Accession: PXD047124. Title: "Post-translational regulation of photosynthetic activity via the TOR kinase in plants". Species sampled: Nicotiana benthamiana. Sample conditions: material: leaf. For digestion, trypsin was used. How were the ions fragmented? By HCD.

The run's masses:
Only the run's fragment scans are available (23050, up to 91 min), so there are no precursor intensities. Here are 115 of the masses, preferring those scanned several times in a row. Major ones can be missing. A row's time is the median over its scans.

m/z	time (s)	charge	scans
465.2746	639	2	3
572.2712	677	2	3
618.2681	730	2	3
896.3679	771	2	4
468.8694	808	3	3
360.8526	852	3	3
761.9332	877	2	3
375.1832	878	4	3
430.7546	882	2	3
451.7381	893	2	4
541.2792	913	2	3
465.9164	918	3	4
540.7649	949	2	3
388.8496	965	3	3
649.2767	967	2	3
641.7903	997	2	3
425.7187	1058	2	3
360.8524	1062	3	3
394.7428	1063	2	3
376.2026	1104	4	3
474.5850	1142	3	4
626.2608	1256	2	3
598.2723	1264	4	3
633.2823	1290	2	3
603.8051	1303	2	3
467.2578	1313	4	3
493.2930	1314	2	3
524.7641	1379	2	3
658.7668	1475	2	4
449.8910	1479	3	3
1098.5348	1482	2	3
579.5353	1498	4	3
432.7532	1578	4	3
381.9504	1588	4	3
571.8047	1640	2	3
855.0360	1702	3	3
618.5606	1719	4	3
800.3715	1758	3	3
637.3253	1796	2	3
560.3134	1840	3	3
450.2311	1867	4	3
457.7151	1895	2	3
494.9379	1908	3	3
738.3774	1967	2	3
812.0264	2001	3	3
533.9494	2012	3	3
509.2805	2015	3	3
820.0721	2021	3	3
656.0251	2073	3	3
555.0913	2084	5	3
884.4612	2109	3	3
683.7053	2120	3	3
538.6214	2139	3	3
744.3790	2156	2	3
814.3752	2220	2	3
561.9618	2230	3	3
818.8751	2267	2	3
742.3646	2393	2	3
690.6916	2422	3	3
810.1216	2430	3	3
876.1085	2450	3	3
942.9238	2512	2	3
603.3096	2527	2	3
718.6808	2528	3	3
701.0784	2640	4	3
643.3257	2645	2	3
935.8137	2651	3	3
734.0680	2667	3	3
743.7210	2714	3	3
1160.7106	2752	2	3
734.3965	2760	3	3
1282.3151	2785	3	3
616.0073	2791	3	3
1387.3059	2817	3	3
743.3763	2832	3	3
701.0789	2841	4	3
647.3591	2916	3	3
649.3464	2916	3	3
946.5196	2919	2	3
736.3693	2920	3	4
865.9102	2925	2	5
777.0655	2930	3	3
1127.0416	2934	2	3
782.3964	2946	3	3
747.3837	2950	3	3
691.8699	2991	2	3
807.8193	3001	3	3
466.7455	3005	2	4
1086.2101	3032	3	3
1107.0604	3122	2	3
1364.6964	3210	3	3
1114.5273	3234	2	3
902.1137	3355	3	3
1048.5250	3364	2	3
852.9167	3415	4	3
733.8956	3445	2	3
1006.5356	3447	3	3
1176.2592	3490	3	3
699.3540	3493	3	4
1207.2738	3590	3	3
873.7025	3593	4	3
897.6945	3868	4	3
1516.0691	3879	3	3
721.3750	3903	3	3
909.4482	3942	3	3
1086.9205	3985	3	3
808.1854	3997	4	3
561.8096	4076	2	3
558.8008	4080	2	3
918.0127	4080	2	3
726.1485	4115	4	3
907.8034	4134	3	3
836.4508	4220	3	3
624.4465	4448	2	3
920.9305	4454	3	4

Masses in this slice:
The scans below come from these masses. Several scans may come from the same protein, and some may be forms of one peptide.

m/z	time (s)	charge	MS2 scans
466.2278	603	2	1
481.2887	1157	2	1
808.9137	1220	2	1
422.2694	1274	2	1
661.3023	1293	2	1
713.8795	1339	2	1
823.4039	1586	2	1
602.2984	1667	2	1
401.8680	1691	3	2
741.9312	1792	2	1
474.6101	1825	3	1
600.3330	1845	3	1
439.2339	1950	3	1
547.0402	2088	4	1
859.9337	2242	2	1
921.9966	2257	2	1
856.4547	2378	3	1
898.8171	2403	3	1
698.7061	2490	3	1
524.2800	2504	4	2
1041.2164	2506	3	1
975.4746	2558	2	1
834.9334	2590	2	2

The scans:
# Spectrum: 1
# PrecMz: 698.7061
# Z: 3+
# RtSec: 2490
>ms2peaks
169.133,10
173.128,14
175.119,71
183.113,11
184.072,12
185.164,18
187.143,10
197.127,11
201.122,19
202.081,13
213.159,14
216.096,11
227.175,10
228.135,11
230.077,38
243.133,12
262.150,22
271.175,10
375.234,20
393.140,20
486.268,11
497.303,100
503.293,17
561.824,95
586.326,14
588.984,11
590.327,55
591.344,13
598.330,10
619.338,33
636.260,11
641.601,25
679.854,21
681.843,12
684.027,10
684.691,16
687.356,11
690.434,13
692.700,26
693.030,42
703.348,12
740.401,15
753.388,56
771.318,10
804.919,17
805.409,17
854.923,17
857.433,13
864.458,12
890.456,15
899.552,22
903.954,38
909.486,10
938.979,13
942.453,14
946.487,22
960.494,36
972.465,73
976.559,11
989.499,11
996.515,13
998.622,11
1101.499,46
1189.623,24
Best candidate: VTERELEDEFRVFGVIR
Certainty: confident
Source protein: Serine/arginine-rich splicing factor RSZ22A isoform X1 (LOC104229117, A0A1U7WZE9, Nicotiana sylvestris)
Annotation: a_2 173.128; y_1 175.119; b_2-H2O 183.113; VI-CO internal 185.164; b_2 201.122; VI internal 213.159; EL internal 243.133; y_2-NH3 271.175; b_4 486.268; y_8++ 497.303; y_9++ 561.824; y_14+++ 588.984; y_10++ 619.338; y_6 690.434; parent-H2O+++ 692.700; parent-NH3+++ 693.030; y_12++ 740.401; y_13++ 804.919; b_7 857.433; b_15++ 903.954; y_15-NH3++ 938.979; b_16++ 960.494; b_8 972.465; y_8-NH3 976.559; y_16-NH3++ 989.499; b_9 1101.499

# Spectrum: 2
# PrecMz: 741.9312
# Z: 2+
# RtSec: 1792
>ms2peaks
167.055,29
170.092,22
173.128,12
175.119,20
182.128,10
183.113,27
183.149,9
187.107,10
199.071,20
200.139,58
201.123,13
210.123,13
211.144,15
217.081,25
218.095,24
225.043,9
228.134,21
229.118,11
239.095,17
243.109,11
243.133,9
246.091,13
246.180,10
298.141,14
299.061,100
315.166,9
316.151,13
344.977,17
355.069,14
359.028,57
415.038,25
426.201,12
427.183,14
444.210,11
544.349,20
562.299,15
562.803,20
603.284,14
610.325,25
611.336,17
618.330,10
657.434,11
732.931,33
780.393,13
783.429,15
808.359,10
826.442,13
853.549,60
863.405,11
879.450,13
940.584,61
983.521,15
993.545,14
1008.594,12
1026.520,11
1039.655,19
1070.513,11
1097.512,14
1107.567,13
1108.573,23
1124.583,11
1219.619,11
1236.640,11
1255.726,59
Best candidate: QVSEVSPVLGLQVK
Certainty: leaning
Annotation: a_2 200.139; b_2-H2O 210.123; b_2 228.134; y_2 246.180; b_3-NH3 298.141; b_3 315.166; VSE internal 316.151; b_4-H2O 426.201; b_4-NH3 427.183; b_4 444.210; y_5 544.349; y_6 657.434; parent-H2O++ 732.931; b_8 826.442; y_8 853.549; y_9 940.584; y_10 1039.655; y_12 1255.726

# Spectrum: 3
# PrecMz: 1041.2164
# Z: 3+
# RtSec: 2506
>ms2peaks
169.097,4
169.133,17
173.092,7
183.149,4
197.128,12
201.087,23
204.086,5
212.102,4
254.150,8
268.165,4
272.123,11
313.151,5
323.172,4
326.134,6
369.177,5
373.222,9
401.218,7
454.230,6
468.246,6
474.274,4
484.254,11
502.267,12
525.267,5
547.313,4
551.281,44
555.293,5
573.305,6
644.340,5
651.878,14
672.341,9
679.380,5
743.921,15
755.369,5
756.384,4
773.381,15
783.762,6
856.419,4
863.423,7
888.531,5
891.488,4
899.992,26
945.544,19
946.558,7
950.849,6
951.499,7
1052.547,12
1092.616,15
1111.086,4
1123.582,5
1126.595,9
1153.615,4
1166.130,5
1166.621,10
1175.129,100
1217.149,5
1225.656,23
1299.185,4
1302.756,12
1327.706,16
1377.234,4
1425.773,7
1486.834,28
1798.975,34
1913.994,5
Best candidate: AEAPVGFTPPQLDPNTPSPIFGGSTGGLLRK
Certainty: confident
Source protein: Photosystem I reaction center subunit II, chloroplastic (psaD, P29302, Nicotiana sylvestris)
Annotation: AP internal 169.097; PV-CO internal 169.133; a_2 173.092; PV internal 197.128; b_2 201.087; PN internal 212.102; PVG internal 254.150; APV internal 268.165; b_3 272.123; PNT internal 313.151; PPQ internal 323.172; b_4 369.177; PVGF internal 401.218; PQLD internal 454.230; b_5 468.246; PVGFT internal 502.267; b_6 525.267; PPQLD internal 551.281; a_7 644.340; y_13++ 651.878; b_7 672.341; y_15++ 743.921; b_8-H2O 755.369; b_8 773.381; y_9 888.531; y_18-NH3++ 891.488; y_18++ 899.992; y_10 945.544; y_11 1092.616; y_22++ 1126.595; y_23-H2O++ 1166.130; y_23-NH3++ 1166.621; y_23++ 1175.129; y_24-NH3++ 1217.149; y_24++ 1225.656; y_25++ 1299.185; y_13 1302.756; y_26++ 1327.706; y_27++ 1377.234; y_28++ 1425.773; y_15 1486.834; y_18 1798.975; y_19 1913.994

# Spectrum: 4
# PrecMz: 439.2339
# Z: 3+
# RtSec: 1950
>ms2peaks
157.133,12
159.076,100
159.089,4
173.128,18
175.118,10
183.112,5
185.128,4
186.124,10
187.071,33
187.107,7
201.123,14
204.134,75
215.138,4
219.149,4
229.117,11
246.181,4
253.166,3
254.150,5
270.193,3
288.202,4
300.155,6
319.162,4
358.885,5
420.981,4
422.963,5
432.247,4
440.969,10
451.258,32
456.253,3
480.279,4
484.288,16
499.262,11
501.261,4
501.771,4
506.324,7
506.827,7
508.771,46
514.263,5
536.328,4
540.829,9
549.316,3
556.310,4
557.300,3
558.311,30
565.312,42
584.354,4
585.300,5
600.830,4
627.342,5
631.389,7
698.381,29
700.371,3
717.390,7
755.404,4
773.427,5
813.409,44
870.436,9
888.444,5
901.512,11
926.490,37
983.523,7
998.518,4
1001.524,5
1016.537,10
Best candidate: DALDAIRELDGK
Certainty: confident
Source protein: a variant or close relative of Serine/arginine-rich splicing factor RSZ22A isoform X1 (LOC104229117, A0A1U7WZE9, Nicotiana sylvestris)
Annotation: AL-CO internal 157.133; a_2 159.076; AL internal 185.128; y_2-H2O 186.124; b_2 187.071; y_2-NH3 187.107; LD-CO internal 201.123; y_2 204.134; LD internal 229.117; IR internal 270.193; b_3 300.155; y_3 319.162; y_4 432.247; y_8++ 451.258; DAIR internal 456.253; b_9++ 499.262; y_9++ 508.771; RELD internal 514.263; y_10-H2O++ 556.310; y_10++ 565.312; b_11++ 585.300; y_11++ 600.830; y_6-NH3 700.371; y_6 717.390; b_7 755.404; y_8 901.512; y_9-H2O 998.518; y_9 1016.537

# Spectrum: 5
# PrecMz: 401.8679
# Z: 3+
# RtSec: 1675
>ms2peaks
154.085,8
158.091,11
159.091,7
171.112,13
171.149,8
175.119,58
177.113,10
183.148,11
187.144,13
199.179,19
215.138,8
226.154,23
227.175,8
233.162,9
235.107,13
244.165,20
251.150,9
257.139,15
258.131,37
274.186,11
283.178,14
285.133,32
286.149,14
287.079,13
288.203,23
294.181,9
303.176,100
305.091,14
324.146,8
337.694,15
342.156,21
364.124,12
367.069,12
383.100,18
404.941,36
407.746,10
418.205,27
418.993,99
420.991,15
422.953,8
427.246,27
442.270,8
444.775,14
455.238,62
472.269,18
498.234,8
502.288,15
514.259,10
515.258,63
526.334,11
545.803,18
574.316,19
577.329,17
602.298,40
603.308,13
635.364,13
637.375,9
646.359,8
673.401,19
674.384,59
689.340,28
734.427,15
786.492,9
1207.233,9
Best candidate: HFGLFSPDQR
Certainty: confident
Source protein: Glucan endo-1,3-beta-glucosidase, acidic isoform GI9-like (LOC104229886, A0A1U7WQQ4, Nicotiana sylvestris) (or a close relative)
Annotation: y_1-NH3 158.091; y_1 175.119; a_2 257.139; y_4++ 258.131; b_2 285.133; y_2-NH3 286.149; y_2 303.176; b_3-H2O 324.146; b_3 342.156; y_3 418.205; a_4 427.246; b_4 455.238; y_4-NH3 498.234; y_4 515.258; parent++ 602.298; b_6 689.340

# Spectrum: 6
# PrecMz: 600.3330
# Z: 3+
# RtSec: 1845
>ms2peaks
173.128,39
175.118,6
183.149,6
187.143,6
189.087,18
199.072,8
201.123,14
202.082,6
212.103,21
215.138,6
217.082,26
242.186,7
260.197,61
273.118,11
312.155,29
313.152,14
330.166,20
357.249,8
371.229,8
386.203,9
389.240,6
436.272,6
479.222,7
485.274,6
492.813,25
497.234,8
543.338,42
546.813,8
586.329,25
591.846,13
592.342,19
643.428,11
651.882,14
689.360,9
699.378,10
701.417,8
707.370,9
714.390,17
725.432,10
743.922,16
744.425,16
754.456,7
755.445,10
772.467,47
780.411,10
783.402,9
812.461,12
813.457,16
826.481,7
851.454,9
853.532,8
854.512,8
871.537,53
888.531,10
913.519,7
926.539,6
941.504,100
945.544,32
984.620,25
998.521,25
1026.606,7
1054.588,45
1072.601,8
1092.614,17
Compared with scan 3, the neutral mass is about 1322.65 Da lighter. The peaks in common include scan 3's y_9, y_10, y_11, y_13++ and y_15++.
Best candidate: PNTPSPIFGGSTGGLLRK
Certainty: fairly confident
Source protein: Photosystem I reaction center subunit II, chloroplastic (psaD, P29302, Nicotiana sylvestris)
Annotation: b_2 212.103; b_3 313.152; b_5-H2O 479.222; b_5 497.234; y_11++ 546.813; y_6 643.428; y_13++ 651.882; b_7-H2O 689.360; b_7 707.370; y_15++ 743.922; y_15++ M+1 744.425; y_17++ 851.454; y_9 888.531; y_10 945.544; y_11 1092.614

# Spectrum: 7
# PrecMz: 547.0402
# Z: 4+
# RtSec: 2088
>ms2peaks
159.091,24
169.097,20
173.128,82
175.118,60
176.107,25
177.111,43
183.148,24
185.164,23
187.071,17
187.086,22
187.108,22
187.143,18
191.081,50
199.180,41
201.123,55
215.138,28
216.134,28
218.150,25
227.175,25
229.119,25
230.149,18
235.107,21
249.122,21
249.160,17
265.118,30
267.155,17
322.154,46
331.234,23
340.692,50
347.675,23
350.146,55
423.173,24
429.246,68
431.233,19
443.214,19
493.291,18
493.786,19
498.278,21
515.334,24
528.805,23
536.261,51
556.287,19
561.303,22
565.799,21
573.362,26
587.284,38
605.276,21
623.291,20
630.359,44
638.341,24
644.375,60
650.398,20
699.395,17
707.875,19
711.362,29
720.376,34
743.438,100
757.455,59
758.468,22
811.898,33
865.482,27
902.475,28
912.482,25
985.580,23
Best candidate: FTKSPFQEYADILSKPANK selected as M+1
Certainty: fairly confident
Source protein: Small ribosomal subunit protein uS5 (LOC104243561, A0A1U7Y544, Nicotiana sylvestris)
Annotation: b_2 249.122; y_4 429.246; y_9++ 493.291; y_10++ 528.805; b_5 561.303; y_6 644.375; y_7 757.455; y_9 985.580

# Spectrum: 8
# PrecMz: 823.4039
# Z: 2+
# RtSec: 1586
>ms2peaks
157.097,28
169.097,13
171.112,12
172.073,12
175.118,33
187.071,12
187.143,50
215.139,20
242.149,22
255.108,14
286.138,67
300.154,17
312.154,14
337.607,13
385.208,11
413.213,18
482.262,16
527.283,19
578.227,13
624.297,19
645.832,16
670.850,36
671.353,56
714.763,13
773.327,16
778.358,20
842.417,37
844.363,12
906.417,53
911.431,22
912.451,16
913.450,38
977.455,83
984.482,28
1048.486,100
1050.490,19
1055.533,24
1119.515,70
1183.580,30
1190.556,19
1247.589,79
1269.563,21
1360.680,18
Best candidate: VGELGAAAAGAFAM(ox)HEK
Certainty: confident
Source protein: Abscisic stress-ripening protein 2 (LOC104229871, A0A1U7WUB5, Nicotiana sylvestris)
Annotation: b_2 157.097; LG internal 171.112; GE internal 187.071; LGA internal 242.149; b_3 286.138; GEL internal 300.154; y_3 413.213; b_6 527.283; y_13++ 624.297; y_6 778.358; y_8-CH4SO 842.417; y_8 906.417; y_9-CH4SO 913.450; y_9 977.455; y_10 1048.486; y_11-CH4SO 1055.533; y_11 1119.515; y_13-CH4SO 1183.580; y_12 1190.556; y_13 1247.589; y_14 1360.680

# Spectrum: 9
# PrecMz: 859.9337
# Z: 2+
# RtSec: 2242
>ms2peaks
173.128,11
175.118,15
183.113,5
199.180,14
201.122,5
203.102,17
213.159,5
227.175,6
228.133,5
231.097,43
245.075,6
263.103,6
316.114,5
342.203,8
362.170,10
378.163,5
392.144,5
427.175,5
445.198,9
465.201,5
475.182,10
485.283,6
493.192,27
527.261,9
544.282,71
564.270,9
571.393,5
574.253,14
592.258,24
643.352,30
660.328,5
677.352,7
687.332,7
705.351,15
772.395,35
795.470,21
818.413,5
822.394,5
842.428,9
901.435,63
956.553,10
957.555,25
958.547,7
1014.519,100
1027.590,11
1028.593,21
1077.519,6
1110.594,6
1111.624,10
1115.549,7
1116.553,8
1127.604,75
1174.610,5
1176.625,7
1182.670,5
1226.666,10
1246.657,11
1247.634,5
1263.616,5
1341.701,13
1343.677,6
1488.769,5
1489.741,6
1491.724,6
Best candidate: TEFDVIIEEVPSNAR
Certainty: confident
Source protein: Large ribosomal subunit protein bL12c (LOC104212261, A0A1U7UUQ7, Nicotiana sylvestris)
Annotation: y_1 175.118; II-CO internal 199.180; a_2 203.102; VI internal 213.159; II internal 227.175; b_2 231.097; FD internal 263.103; FDV internal 362.170; b_3 378.163; EFD internal 392.144; b_4-H2O 475.182; b_4 493.192; y_5-NH3 527.261; y_5 544.282; b_5-H2O 574.253; b_5 592.258; y_6 643.352; a_6 677.352; b_6-H2O 687.332; b_6 705.351; y_7 772.395; y_8 901.435; y_9 1014.519; y_10 1127.604; y_11 1226.666; y_12 1341.701; y_13 1488.769

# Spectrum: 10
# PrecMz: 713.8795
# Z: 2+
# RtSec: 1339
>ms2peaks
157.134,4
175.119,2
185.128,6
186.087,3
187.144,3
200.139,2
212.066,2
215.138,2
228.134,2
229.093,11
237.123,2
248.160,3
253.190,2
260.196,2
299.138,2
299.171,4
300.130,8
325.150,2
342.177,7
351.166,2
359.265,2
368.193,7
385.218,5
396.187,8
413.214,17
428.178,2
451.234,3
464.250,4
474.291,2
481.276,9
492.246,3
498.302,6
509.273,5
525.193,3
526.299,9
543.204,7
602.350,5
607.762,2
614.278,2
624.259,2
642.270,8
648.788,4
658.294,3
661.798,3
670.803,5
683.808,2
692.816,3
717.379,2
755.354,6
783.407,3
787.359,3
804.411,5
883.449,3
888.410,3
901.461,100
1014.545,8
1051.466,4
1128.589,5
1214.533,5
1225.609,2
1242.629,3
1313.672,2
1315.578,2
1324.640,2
Best candidate: IANNLPSDQDVIK
Certainty: confident
Source protein: Glucan endo-1,3-beta-glucosidase, acidic isoform GI9-like (LOC104229886, A0A1U7WQQ4, Nicotiana sylvestris)
Annotation: a_2 157.134; b_2 185.128; AN internal 186.087; NL-CO internal 200.139; NL internal 228.134; NN internal 229.093; y_2 260.196; b_3 299.171; ANN internal 300.130; NNL internal 342.177; y_3 359.265; a_4 385.218; b_4-NH3 396.187; b_4 413.214; PSDQ internal 428.178; y_8++ 451.234; y_4 474.291; a_5 498.302; b_5-NH3 509.273; b_5 526.299; PSDQD internal 543.204; y_5 602.350; PSDQDV internal 642.270; y_6 717.379; y_7 804.411; y_8-H2O 883.449; y_8 901.461; y_9 1014.545; b_10-NH3 1051.466; y_10 1128.589; y_11-NH3 1225.609; y_11 1242.629; y_12 1313.672

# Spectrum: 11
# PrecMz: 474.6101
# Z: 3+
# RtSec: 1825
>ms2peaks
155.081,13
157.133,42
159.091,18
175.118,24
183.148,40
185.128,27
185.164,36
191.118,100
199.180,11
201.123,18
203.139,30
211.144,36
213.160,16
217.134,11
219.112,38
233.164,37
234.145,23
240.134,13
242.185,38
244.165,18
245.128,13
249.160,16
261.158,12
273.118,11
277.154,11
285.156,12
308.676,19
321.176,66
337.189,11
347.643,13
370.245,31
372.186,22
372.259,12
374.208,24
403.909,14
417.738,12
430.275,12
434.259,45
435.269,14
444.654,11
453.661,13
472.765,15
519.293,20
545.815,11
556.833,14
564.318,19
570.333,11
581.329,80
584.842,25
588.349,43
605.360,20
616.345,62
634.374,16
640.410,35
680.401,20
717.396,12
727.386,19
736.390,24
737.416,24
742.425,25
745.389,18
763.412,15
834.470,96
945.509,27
Best candidate: AFLKQPGVFLSSK
Certainty: confident
Source protein: 40S ribosomal protein S11 (LOC104216457, A0A1U7VEL4, Nicotiana sylvestris)
Annotation: a_2 191.118; b_2 219.112; y_2 234.145; y_3 321.176; LKQ internal 370.245; y_8++ 417.738; y_4 434.259; y_9-H2O++ 472.765; y_10++ 545.815; b_5-H2O 570.333; y_5 581.329; b_5 588.349; y_6 680.401; y_7 737.416; b_7 742.425; y_8 834.470; y_9-NH3 945.509

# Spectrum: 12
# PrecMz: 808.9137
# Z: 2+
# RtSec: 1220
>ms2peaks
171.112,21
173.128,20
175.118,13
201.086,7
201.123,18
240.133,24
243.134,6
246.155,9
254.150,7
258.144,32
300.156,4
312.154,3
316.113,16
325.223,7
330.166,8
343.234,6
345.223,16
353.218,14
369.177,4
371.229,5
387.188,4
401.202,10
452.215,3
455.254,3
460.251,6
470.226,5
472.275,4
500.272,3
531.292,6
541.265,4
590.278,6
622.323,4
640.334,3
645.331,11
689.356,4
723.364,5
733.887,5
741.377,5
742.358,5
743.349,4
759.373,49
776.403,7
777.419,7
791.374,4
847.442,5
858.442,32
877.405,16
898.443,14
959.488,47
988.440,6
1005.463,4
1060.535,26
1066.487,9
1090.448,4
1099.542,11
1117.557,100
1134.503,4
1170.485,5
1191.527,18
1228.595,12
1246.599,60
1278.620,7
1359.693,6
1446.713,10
Best candidate: VASLEGTTVNNADVAR
Certainty: confident
Source protein: Protease Do-like 9 (LOC104240973, A0A1U7XTB3, Nicotiana sylvestris)
Annotation: b_2 171.112; SL-CO internal 173.128; y_1 175.118; SL internal 201.123; b_3-H2O 240.133; LE internal 243.134; y_2 246.155; b_3 258.144; LEG internal 300.156; SLE-H2O internal 312.154; SLE internal 330.166; a_4 343.234; y_3 345.223; b_4-H2O 353.218; b_4 371.229; SLEG internal 387.188; ASLE internal 401.202; y_4 460.251; a_5 472.275; b_5 500.272; y_5 531.292; b_7-H2O 640.334; y_6 645.331; b_8-H2O 741.377; y_7 759.373; y_9 959.488; y_10 1060.535; y_11-H2O 1099.542; y_11 1117.557; y_12-H2O 1228.595; y_12 1246.599; y_13 1359.693; y_14 1446.713

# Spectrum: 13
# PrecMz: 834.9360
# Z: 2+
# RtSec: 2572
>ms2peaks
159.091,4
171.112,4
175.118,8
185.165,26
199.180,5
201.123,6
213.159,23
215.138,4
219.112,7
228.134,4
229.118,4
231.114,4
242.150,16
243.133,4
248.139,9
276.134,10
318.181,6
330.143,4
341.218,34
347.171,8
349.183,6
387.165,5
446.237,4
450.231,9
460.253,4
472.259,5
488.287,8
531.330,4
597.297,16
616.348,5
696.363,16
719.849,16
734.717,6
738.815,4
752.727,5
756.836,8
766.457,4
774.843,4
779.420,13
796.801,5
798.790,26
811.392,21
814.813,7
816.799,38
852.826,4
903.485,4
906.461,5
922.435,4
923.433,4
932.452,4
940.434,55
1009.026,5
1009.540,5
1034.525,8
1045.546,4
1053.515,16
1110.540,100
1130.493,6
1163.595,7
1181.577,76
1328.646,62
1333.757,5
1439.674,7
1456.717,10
Best candidate: VLQFAGIEDVFTSSR
Certainty: confident
Source protein: Small ribosomal subunit protein uS5 (LOC104243561, A0A1U7Y544, Nicotiana sylvestris)
Annotation: GI internal 171.112; y_1 175.118; a_2 185.165; b_2 213.159; IE-CO internal 215.138; FA internal 219.112; LQ internal 242.150; IE internal 243.133; QF-CO internal 248.139; QF internal 276.134; b_3 341.218; QFA internal 347.171; y_3 349.183; y_4 450.231; LQFA internal 460.253; b_4 488.287; y_5 597.297; b_6 616.348; y_6 696.363; y_13-H2O++ 719.849; y_7 811.392; y_8 940.434; y_9 1053.515; y_10 1110.540; y_11 1181.577; y_12 1328.646; y_13-NH3 1439.674; y_13 1456.717

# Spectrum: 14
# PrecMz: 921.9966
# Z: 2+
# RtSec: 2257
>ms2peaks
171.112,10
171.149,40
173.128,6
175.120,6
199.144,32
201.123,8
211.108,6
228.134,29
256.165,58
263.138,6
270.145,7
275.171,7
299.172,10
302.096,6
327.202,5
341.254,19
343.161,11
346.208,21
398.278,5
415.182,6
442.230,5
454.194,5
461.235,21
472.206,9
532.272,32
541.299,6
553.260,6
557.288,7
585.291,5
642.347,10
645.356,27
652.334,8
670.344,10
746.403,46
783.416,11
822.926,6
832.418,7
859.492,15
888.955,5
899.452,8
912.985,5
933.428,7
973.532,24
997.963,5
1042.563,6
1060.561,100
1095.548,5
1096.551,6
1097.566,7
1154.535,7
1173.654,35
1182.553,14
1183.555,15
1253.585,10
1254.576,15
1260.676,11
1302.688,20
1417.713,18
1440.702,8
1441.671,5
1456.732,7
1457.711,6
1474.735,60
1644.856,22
Best candidate: VVGLGDEISNLTLADAQK
Certainty: confident
Source protein: Large ribosomal subunit protein bL12c (LOC104212261, A0A1U7UUQ7, Nicotiana sylvestris)
Annotation: GL internal 171.112; a_2 171.149; IS-CO internal 173.128; b_2 199.144; IS internal 201.123; NL internal 228.134; b_3 256.165; y_2 275.171; GDE internal 302.096; VGLG internal 327.202; GLGD internal 343.161; y_3 346.208; LGDE internal 415.182; y_4 461.235; y_5 532.272; b_6 541.299; a_7 642.347; y_6 645.356; b_7-H2O 652.334; b_7 670.344; y_7 746.403; b_8 783.416; y_16++ 822.926; y_8 859.492; parent-H2O++ 912.985; y_9 973.532; y_10 1060.561; y_11 1173.654; y_12 1302.688; y_13 1417.713; y_14-H2O 1456.732; y_14-NH3 1457.711; y_14 1474.735; y_16 1644.856

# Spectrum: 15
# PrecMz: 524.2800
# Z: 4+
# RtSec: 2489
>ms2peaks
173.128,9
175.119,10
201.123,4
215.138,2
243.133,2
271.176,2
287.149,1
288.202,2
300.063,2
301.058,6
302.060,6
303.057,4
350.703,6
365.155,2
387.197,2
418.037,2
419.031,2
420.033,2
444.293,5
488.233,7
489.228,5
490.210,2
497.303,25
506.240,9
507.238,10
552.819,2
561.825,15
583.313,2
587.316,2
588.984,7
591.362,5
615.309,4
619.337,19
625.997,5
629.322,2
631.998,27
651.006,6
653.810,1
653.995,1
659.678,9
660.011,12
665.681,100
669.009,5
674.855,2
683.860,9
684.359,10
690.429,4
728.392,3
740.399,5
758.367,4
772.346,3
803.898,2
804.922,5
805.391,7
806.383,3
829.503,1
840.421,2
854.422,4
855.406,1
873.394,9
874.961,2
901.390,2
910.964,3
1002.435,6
The same neutral mass as scan 1, at another charge and at about the same time. The peaks in common include that scan's y_1, y_6, y_8++, y_9++, y_10++, y_12++, y_13++ and y_14+++.
Best candidate: VTERELEDEFRVFGVIR
Certainty: confident
Source protein: Serine/arginine-rich splicing factor RSZ22A isoform X1 (LOC104229117, A0A1U7WZE9, Nicotiana sylvestris)
Annotation: a_2 173.128; y_1 175.119; b_2 201.123; EL-CO internal 215.138; EL internal 243.133; y_2-NH3 271.176; y_2 288.202; TER internal 387.197; y_4 444.293; y_8++ 497.303; y_9-H2O++ 552.819; y_9++ 561.825; a_5 587.316; y_14+++ 588.984; y_5 591.362; b_5 615.309; y_10++ 619.337; y_15+++ 631.998; y_16+++ 665.681; y_11-H2O++ 674.855; y_11++ 683.860; y_11++ M+1 684.359; y_6 690.429; b_6 728.392; y_12++ 740.399; y_13++ 804.922; y_7-NH3 829.503; b_14++ 854.422

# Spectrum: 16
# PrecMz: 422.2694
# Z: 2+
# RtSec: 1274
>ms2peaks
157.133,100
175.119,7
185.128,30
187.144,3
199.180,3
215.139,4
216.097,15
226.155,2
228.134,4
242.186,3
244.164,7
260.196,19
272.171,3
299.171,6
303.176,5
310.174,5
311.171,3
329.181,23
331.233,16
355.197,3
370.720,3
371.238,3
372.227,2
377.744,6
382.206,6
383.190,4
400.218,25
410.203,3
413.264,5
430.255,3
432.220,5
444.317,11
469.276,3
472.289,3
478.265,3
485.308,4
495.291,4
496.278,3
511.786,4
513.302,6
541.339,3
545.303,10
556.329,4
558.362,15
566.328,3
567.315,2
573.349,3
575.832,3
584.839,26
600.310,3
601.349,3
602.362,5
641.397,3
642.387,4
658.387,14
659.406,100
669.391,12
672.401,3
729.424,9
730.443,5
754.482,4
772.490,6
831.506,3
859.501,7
Best candidate: ALTNLALK
Certainty: confident
Source protein: Large ribosomal subunit protein bL12c (LOC104212261, A0A1U7UUQ7, Nicotiana sylvestris)
Annotation: a_2 157.133; b_2 185.128; LT-CO internal 187.144; LT internal 215.139; TN internal 216.097; NL internal 228.134; y_2-H2O 242.186; y_2 260.196; NLA internal 299.171; LTN-H2O internal 311.171; LTN internal 329.181; y_3 331.233; y_7-H2O++ 377.744; b_4-H2O 382.206; b_4-NH3 383.190; b_4 400.218; parent-H2O++ 413.264; y_4 444.317; a_5 485.308; b_5-H2O 495.291; b_5-NH3 496.278; b_5 513.302; y_5 558.362; b_6-H2O 566.328; b_6-NH3 567.315; y_6-H2O 641.397; y_6-NH3 642.387; y_6 659.406; y_7-H2O 754.482; y_7 772.490

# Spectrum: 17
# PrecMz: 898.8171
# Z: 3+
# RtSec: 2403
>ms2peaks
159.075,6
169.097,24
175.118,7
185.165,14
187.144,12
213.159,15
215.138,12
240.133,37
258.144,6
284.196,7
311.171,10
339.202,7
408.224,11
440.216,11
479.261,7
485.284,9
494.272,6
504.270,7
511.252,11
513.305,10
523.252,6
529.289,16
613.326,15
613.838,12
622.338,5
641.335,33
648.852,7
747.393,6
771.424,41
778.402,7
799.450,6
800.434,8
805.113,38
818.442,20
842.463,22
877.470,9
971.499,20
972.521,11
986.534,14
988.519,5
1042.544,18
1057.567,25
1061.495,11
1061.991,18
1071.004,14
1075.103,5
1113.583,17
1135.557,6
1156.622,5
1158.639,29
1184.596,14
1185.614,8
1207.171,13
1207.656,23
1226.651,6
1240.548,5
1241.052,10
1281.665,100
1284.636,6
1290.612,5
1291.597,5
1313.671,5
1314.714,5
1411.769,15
Best candidate: LGVTAASFAPAAVSAAPAAAEAPVVVEEK
Certainty: fairly confident
Source protein: a variant or close relative of Large ribosomal subunit protein bL12c (LOC104212261, A0A1U7UUQ7, Nicotiana sylvestris)
Annotation: y_2-H2O 258.144; y_4 504.270; b_6 513.305; b_8 747.393; y_7 799.450; b_9-H2O 800.434; b_9 818.442; b_11 986.534; b_12 1057.567; b_13 1156.622; b_15 1314.714

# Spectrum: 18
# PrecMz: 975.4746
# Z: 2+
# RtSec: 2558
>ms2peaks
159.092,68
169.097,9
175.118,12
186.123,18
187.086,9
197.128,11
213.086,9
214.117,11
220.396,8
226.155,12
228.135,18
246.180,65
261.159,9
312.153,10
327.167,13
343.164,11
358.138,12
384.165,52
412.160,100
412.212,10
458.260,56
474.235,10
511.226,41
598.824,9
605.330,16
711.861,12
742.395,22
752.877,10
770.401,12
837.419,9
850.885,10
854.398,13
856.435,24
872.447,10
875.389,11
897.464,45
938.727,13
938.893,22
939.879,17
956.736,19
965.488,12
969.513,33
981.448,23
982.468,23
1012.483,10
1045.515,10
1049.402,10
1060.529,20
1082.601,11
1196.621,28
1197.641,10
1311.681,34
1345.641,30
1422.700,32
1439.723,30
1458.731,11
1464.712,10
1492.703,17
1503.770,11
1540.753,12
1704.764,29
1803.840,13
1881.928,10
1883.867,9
Best candidate: AN(-nh3)GWVQDNIINHFPDVK
Certainty: leaning
Source protein: Glucan endo-1,3-beta-glucosidase, acidic isoform GI9-like (LOC104229886, A0A1U7WQQ4, Nicotiana sylvestris) (or a close relative), if the peptide is right
Annotation: Imm-W 159.092; PD internal 213.086; VQ internal 228.135; y_2 246.180; PDV internal 312.153; QDN internal 358.138; a_4 384.165; b_4 412.160; y_4 458.260; b_5 511.226; y_10++ 598.824; y_5 605.330; y_12-NH3++ 711.861; y_6 742.395; y_7 856.435; y_8 969.513; b_9 981.448; y_9 1082.601; y_10 1196.621; y_11 1311.681; b_12 1345.641; y_12-NH3 1422.700; y_12 1439.723; b_13 1492.703; b_15 1704.764; b_16 1803.840

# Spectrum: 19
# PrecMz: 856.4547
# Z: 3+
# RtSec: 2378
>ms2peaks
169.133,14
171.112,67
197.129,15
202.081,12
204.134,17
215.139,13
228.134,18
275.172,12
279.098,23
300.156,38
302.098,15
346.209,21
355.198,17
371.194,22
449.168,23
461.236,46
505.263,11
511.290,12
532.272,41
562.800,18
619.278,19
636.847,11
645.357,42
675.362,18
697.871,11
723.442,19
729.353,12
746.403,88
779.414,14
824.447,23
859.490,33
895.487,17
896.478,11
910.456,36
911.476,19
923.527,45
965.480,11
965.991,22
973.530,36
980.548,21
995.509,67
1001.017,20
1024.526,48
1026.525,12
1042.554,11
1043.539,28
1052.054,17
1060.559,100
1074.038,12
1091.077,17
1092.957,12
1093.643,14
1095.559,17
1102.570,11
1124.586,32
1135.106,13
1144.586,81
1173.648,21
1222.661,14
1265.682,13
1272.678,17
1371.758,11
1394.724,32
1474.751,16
Against scan 14, this peptide measures about 724.36 Da heavier. Shared peaks include that scan's y_5, y_6, y_7, y_8, y_9, y_10, y_11 and y_14. Moved by the same mass: scan 14's b_2 to 923.527 (b_9 here), b_3 to 980.548 (b_10 here), b_6 to 1265.682 (b_13 here), b_7 to 1394.724 (b_14 here).
Best candidate: AVEAPEKVVGLGDEISNLTLADAQK
Certainty: confident
Source protein: Large ribosomal subunit protein bL12c (LOC104212261, A0A1U7UUQ7, Nicotiana sylvestris)
Annotation: b_2 171.112; LT-H2O internal 197.129; SN internal 202.081; LT internal 215.139; NL internal 228.134; y_2 275.172; b_3 300.156; GDE internal 302.098; y_3 346.209; PEK internal 355.198; b_4 371.194; y_4 461.236; y_5 532.272; y_6 645.357; b_14++ 697.871; y_14-NH3++ 729.353; y_7 746.403; b_8 824.447; y_8 859.490; b_18++ 911.476; b_9 923.527; y_9 973.530; b_10 980.548; y_10-H2O 1042.554; y_10-NH3 1043.539; y_10 1060.559; b_11 1093.643; b_22-H2O++ 1102.570; y_11 1173.648; b_13 1265.682; b_14 1394.724; y_14 1474.751

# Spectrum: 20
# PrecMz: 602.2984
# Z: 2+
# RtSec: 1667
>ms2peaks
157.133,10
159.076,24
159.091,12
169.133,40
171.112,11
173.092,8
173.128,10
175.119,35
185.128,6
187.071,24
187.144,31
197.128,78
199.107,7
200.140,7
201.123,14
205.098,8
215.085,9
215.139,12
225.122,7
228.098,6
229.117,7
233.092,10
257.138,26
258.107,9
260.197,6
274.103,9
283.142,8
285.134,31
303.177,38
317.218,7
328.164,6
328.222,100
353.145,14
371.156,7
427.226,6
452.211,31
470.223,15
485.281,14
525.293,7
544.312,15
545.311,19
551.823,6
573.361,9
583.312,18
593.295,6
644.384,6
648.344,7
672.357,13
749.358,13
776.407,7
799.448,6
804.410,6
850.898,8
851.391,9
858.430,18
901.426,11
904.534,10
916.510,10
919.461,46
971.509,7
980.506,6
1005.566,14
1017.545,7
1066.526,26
The same neutral mass as scan 5, at another charge and at about the same time. Recurring here: scan 5's b_2, y_1 and y_2.
Best candidate: HFGLFSPDQR
Certainty: confident
Source protein: Glucan endo-1,3-beta-glucosidase, acidic isoform GI9-like (LOC104229886, A0A1U7WQQ4, Nicotiana sylvestris) (or a close relative)
Annotation: y_1 175.119; a_2 257.138; b_2 285.134; y_2 303.177; parent-H2O++ 593.295; y_6 749.358; b_8 901.426; y_8 919.461; y_9 1066.526

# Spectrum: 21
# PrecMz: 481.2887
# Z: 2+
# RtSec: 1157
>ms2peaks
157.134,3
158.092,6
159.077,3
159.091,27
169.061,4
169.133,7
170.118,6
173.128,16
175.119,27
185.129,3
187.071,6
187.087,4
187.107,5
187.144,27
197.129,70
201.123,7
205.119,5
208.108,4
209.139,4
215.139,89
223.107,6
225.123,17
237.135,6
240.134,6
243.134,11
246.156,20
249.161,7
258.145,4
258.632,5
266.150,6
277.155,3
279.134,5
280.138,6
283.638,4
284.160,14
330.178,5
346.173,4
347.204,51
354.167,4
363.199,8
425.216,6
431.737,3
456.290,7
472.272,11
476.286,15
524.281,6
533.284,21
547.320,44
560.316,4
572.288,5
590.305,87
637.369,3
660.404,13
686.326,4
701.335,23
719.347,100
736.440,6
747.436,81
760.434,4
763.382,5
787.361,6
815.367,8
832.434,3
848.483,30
Best candidate: ITSIALSTR
Certainty: confident
Source protein: Uncharacterized protein At4g15545 (LOC104222847, A0A1U7W5J2, Nicotiana sylvestris)
Annotation: IA-CO internal 157.134; y_1-NH3 158.092; SI-CO internal 173.128; y_1 175.119; IA internal 185.129; a_2 187.144; b_2-H2O 197.129; SI internal 201.123; b_2 215.139; b_3-H2O 284.160; y_3-NH3 346.173; y_3 363.199; y_4 476.286; y_5 547.320; y_6 660.404; y_7 747.436; y_8 848.483
Likely also present: EIEGWTAR/2 at m/z 481.24, with b_2 243.134; y_2 246.156; y_3 347.204; y_4 533.284; y_5 590.305; y_6 719.347; b_7 787.361; y_7 832.434

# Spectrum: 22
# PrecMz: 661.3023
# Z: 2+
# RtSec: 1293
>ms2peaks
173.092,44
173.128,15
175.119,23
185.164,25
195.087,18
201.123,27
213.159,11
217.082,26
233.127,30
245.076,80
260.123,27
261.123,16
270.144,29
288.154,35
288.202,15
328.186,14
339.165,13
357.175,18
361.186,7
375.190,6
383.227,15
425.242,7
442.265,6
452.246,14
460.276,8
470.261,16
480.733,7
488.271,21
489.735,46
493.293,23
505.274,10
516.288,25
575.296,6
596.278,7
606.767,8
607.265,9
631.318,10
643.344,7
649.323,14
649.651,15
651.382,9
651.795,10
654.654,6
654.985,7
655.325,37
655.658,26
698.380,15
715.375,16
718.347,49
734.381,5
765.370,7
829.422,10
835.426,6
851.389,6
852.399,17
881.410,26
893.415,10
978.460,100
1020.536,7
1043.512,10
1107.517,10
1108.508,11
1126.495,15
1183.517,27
Best candidate: DEVPYSN(deam)GNGLR
Certainty: confident
Source protein: Serine/arginine-rich splicing factor RSZ22A isoform X1 (LOC104229117, A0A1U7WZE9, Nicotiana sylvestris)
Annotation: y_1 175.119; a_2 217.082; b_2 245.076; y_2 288.202; y_9-H2O++ 480.733; y_9++ 489.735; y_5 516.288; y_6 631.318; y_7 718.347; y_8 881.410; y_9 978.460

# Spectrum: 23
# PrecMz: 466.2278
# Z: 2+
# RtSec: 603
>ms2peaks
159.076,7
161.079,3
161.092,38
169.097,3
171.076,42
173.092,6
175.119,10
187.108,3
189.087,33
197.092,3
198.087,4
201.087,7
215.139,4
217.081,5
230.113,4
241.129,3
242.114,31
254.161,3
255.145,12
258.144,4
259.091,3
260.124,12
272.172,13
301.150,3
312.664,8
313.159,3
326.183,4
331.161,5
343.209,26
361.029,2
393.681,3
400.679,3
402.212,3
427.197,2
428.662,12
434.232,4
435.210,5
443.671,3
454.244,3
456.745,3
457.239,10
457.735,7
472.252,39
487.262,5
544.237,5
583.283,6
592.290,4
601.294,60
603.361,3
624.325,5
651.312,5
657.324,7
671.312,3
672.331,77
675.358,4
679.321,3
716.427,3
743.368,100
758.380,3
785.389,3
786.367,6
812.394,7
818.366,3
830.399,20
Best candidate: TSAAEEAPR
Certainty: confident
Source protein: Uncharacterized protein LOC104210154 (LOC104210154, A0A1U7V4W2, Nicotiana sylvestris)
Annotation: SA internal 159.076; a_2 161.092; AP internal 169.097; b_2-H2O 171.076; AE-CO internal 173.092; y_1 175.119; b_2 189.087; AE internal 201.087; SAA internal 230.113; b_3-H2O 242.114; y_2-H2O 254.161; y_2-NH3 255.145; EE internal 259.091; b_3 260.124; y_2 272.172; y_5++ 301.150; y_3-NH3 326.183; b_4 331.161; y_3 343.209; y_4-H2O 454.244; y_4 472.252; y_5-H2O 583.283; y_5 601.294; y_6 672.331; y_7 743.368; y_8-H2O 812.394; y_8 830.399

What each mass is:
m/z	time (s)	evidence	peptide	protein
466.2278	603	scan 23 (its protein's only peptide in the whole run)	TSAAEEAPR	Uncharacterized protein LOC104210154 (A0A1U7V4W2) (rests on one peptide)
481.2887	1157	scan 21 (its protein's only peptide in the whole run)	ITSIALSTR	Uncharacterized protein At4g15545 (A0A1U7W5J2) (rests on one peptide)
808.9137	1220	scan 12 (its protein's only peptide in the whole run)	VASLEGTTVNNADVAR	Protease Do-like 9 (A0A1U7XTB3) (rests on one peptide)
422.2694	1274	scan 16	ALTNLALK	Large ribosomal subunit protein bL12c (A0A1U7UUQ7)
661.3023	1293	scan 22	DEVPYSN(deam)GNGLR	Serine/arginine-rich splicing factor RSZ22A isoform X1 (A0A1U7WZE9)
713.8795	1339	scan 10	IANNLPSDQDVIK	Glucan endo-1,3-beta-glucosidase, acidic isoform GI9-like (A0A1U7WQQ4)
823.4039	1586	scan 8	VGELGAAAAGAFAM(ox)HEK	Abscisic stress-ripening protein 2 (A0A1U7WUB5)
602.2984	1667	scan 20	HFGLFSPDQR	Glucan endo-1,3-beta-glucosidase, acidic isoform GI9-like (A0A1U7WQQ4) (or a close relative)
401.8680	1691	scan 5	HFGLFSPDQR	Glucan endo-1,3-beta-glucosidase, acidic isoform GI9-like (A0A1U7WQQ4) (or a close relative)
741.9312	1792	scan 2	QVSEVSPVLGLQVK (uncertain)	-
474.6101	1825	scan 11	AFLKQPGVFLSSK	40S ribosomal protein S11 (A0A1U7VEL4)
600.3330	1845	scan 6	PNTPSPIFGGSTGGLLRK	psaD
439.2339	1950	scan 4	DALDAIRELDGK	a variant or close relative of Serine/arginine-rich splicing factor RSZ22A isoform X1 (A0A1U7WZE9)
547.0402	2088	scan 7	FTKSPFQEYADILSKPANK selected as M+1	Small ribosomal subunit protein uS5 (A0A1U7Y544)
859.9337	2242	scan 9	TEFDVIIEEVPSNAR	Large ribosomal subunit protein bL12c (A0A1U7UUQ7)
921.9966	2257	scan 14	VVGLGDEISNLTLADAQK	Large ribosomal subunit protein bL12c (A0A1U7UUQ7)
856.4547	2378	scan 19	AVEAPEKVVGLGDEISNLTLADAQK	Large ribosomal subunit protein bL12c (A0A1U7UUQ7)
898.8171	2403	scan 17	LGVTAASFAPAAVSAAPAAAEAPVVVEEK	a variant or close relative of Large ribosomal subunit protein bL12c (A0A1U7UUQ7)
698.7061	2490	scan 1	VTERELEDEFRVFGVIR	Serine/arginine-rich splicing factor RSZ22A isoform X1 (A0A1U7WZE9)
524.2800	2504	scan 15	VTERELEDEFRVFGVIR	Serine/arginine-rich splicing factor RSZ22A isoform X1 (A0A1U7WZE9)
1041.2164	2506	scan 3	AEAPVGFTPPQLDPNTPSPIFGGSTGGLLRK	psaD
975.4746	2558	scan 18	AN(-nh3)GWVQDNIINHFPDVK (uncertain)	Glucan endo-1,3-beta-glucosidase, acidic isoform GI9-like (A0A1U7WQQ4) (or a close relative), if the peptide is right
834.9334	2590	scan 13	VLQFAGIEDVFTSSR	Small ribosomal subunit protein uS5 (A0A1U7Y544)

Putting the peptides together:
- Scans 1, 4, 15 and 22: 3 peptides of Serine/arginine-rich splicing factor RSZ22A isoform X1 (LOC104229117, A0A1U7WZE9, Nicotiana sylvestris) or of its close relatives.
- Scans 3 and 6: 2 peptides of Photosystem I reaction center subunit II, chloroplastic (psaD, P29302, Nicotiana sylvestris). These scans cover residues 57-87 of its 204 residues.
- Scans 5, 10 and 20: 2 peptides of Glucan endo-1,3-beta-glucosidase, acidic isoform GI9-like (LOC104229886, A0A1U7WQQ4, Nicotiana sylvestris). These scans cover residues 39-51 and 326-335 of its 343 residues. 1 of the peptides could also come from a close relative. Scan 18 may belong here too.
- Scans 7 and 13: 2 peptides of Small ribosomal subunit protein uS5 (LOC104243561, A0A1U7Y544, Nicotiana sylvestris). These scans cover residues 197-211 and 245-263 of its 280 residues.
- Scans 9, 14, 16, 17 and 19: 5 peptides of Large ribosomal subunit protein bL12c (LOC104212261, A0A1U7UUQ7, Nicotiana sylvestris) or of its close relatives.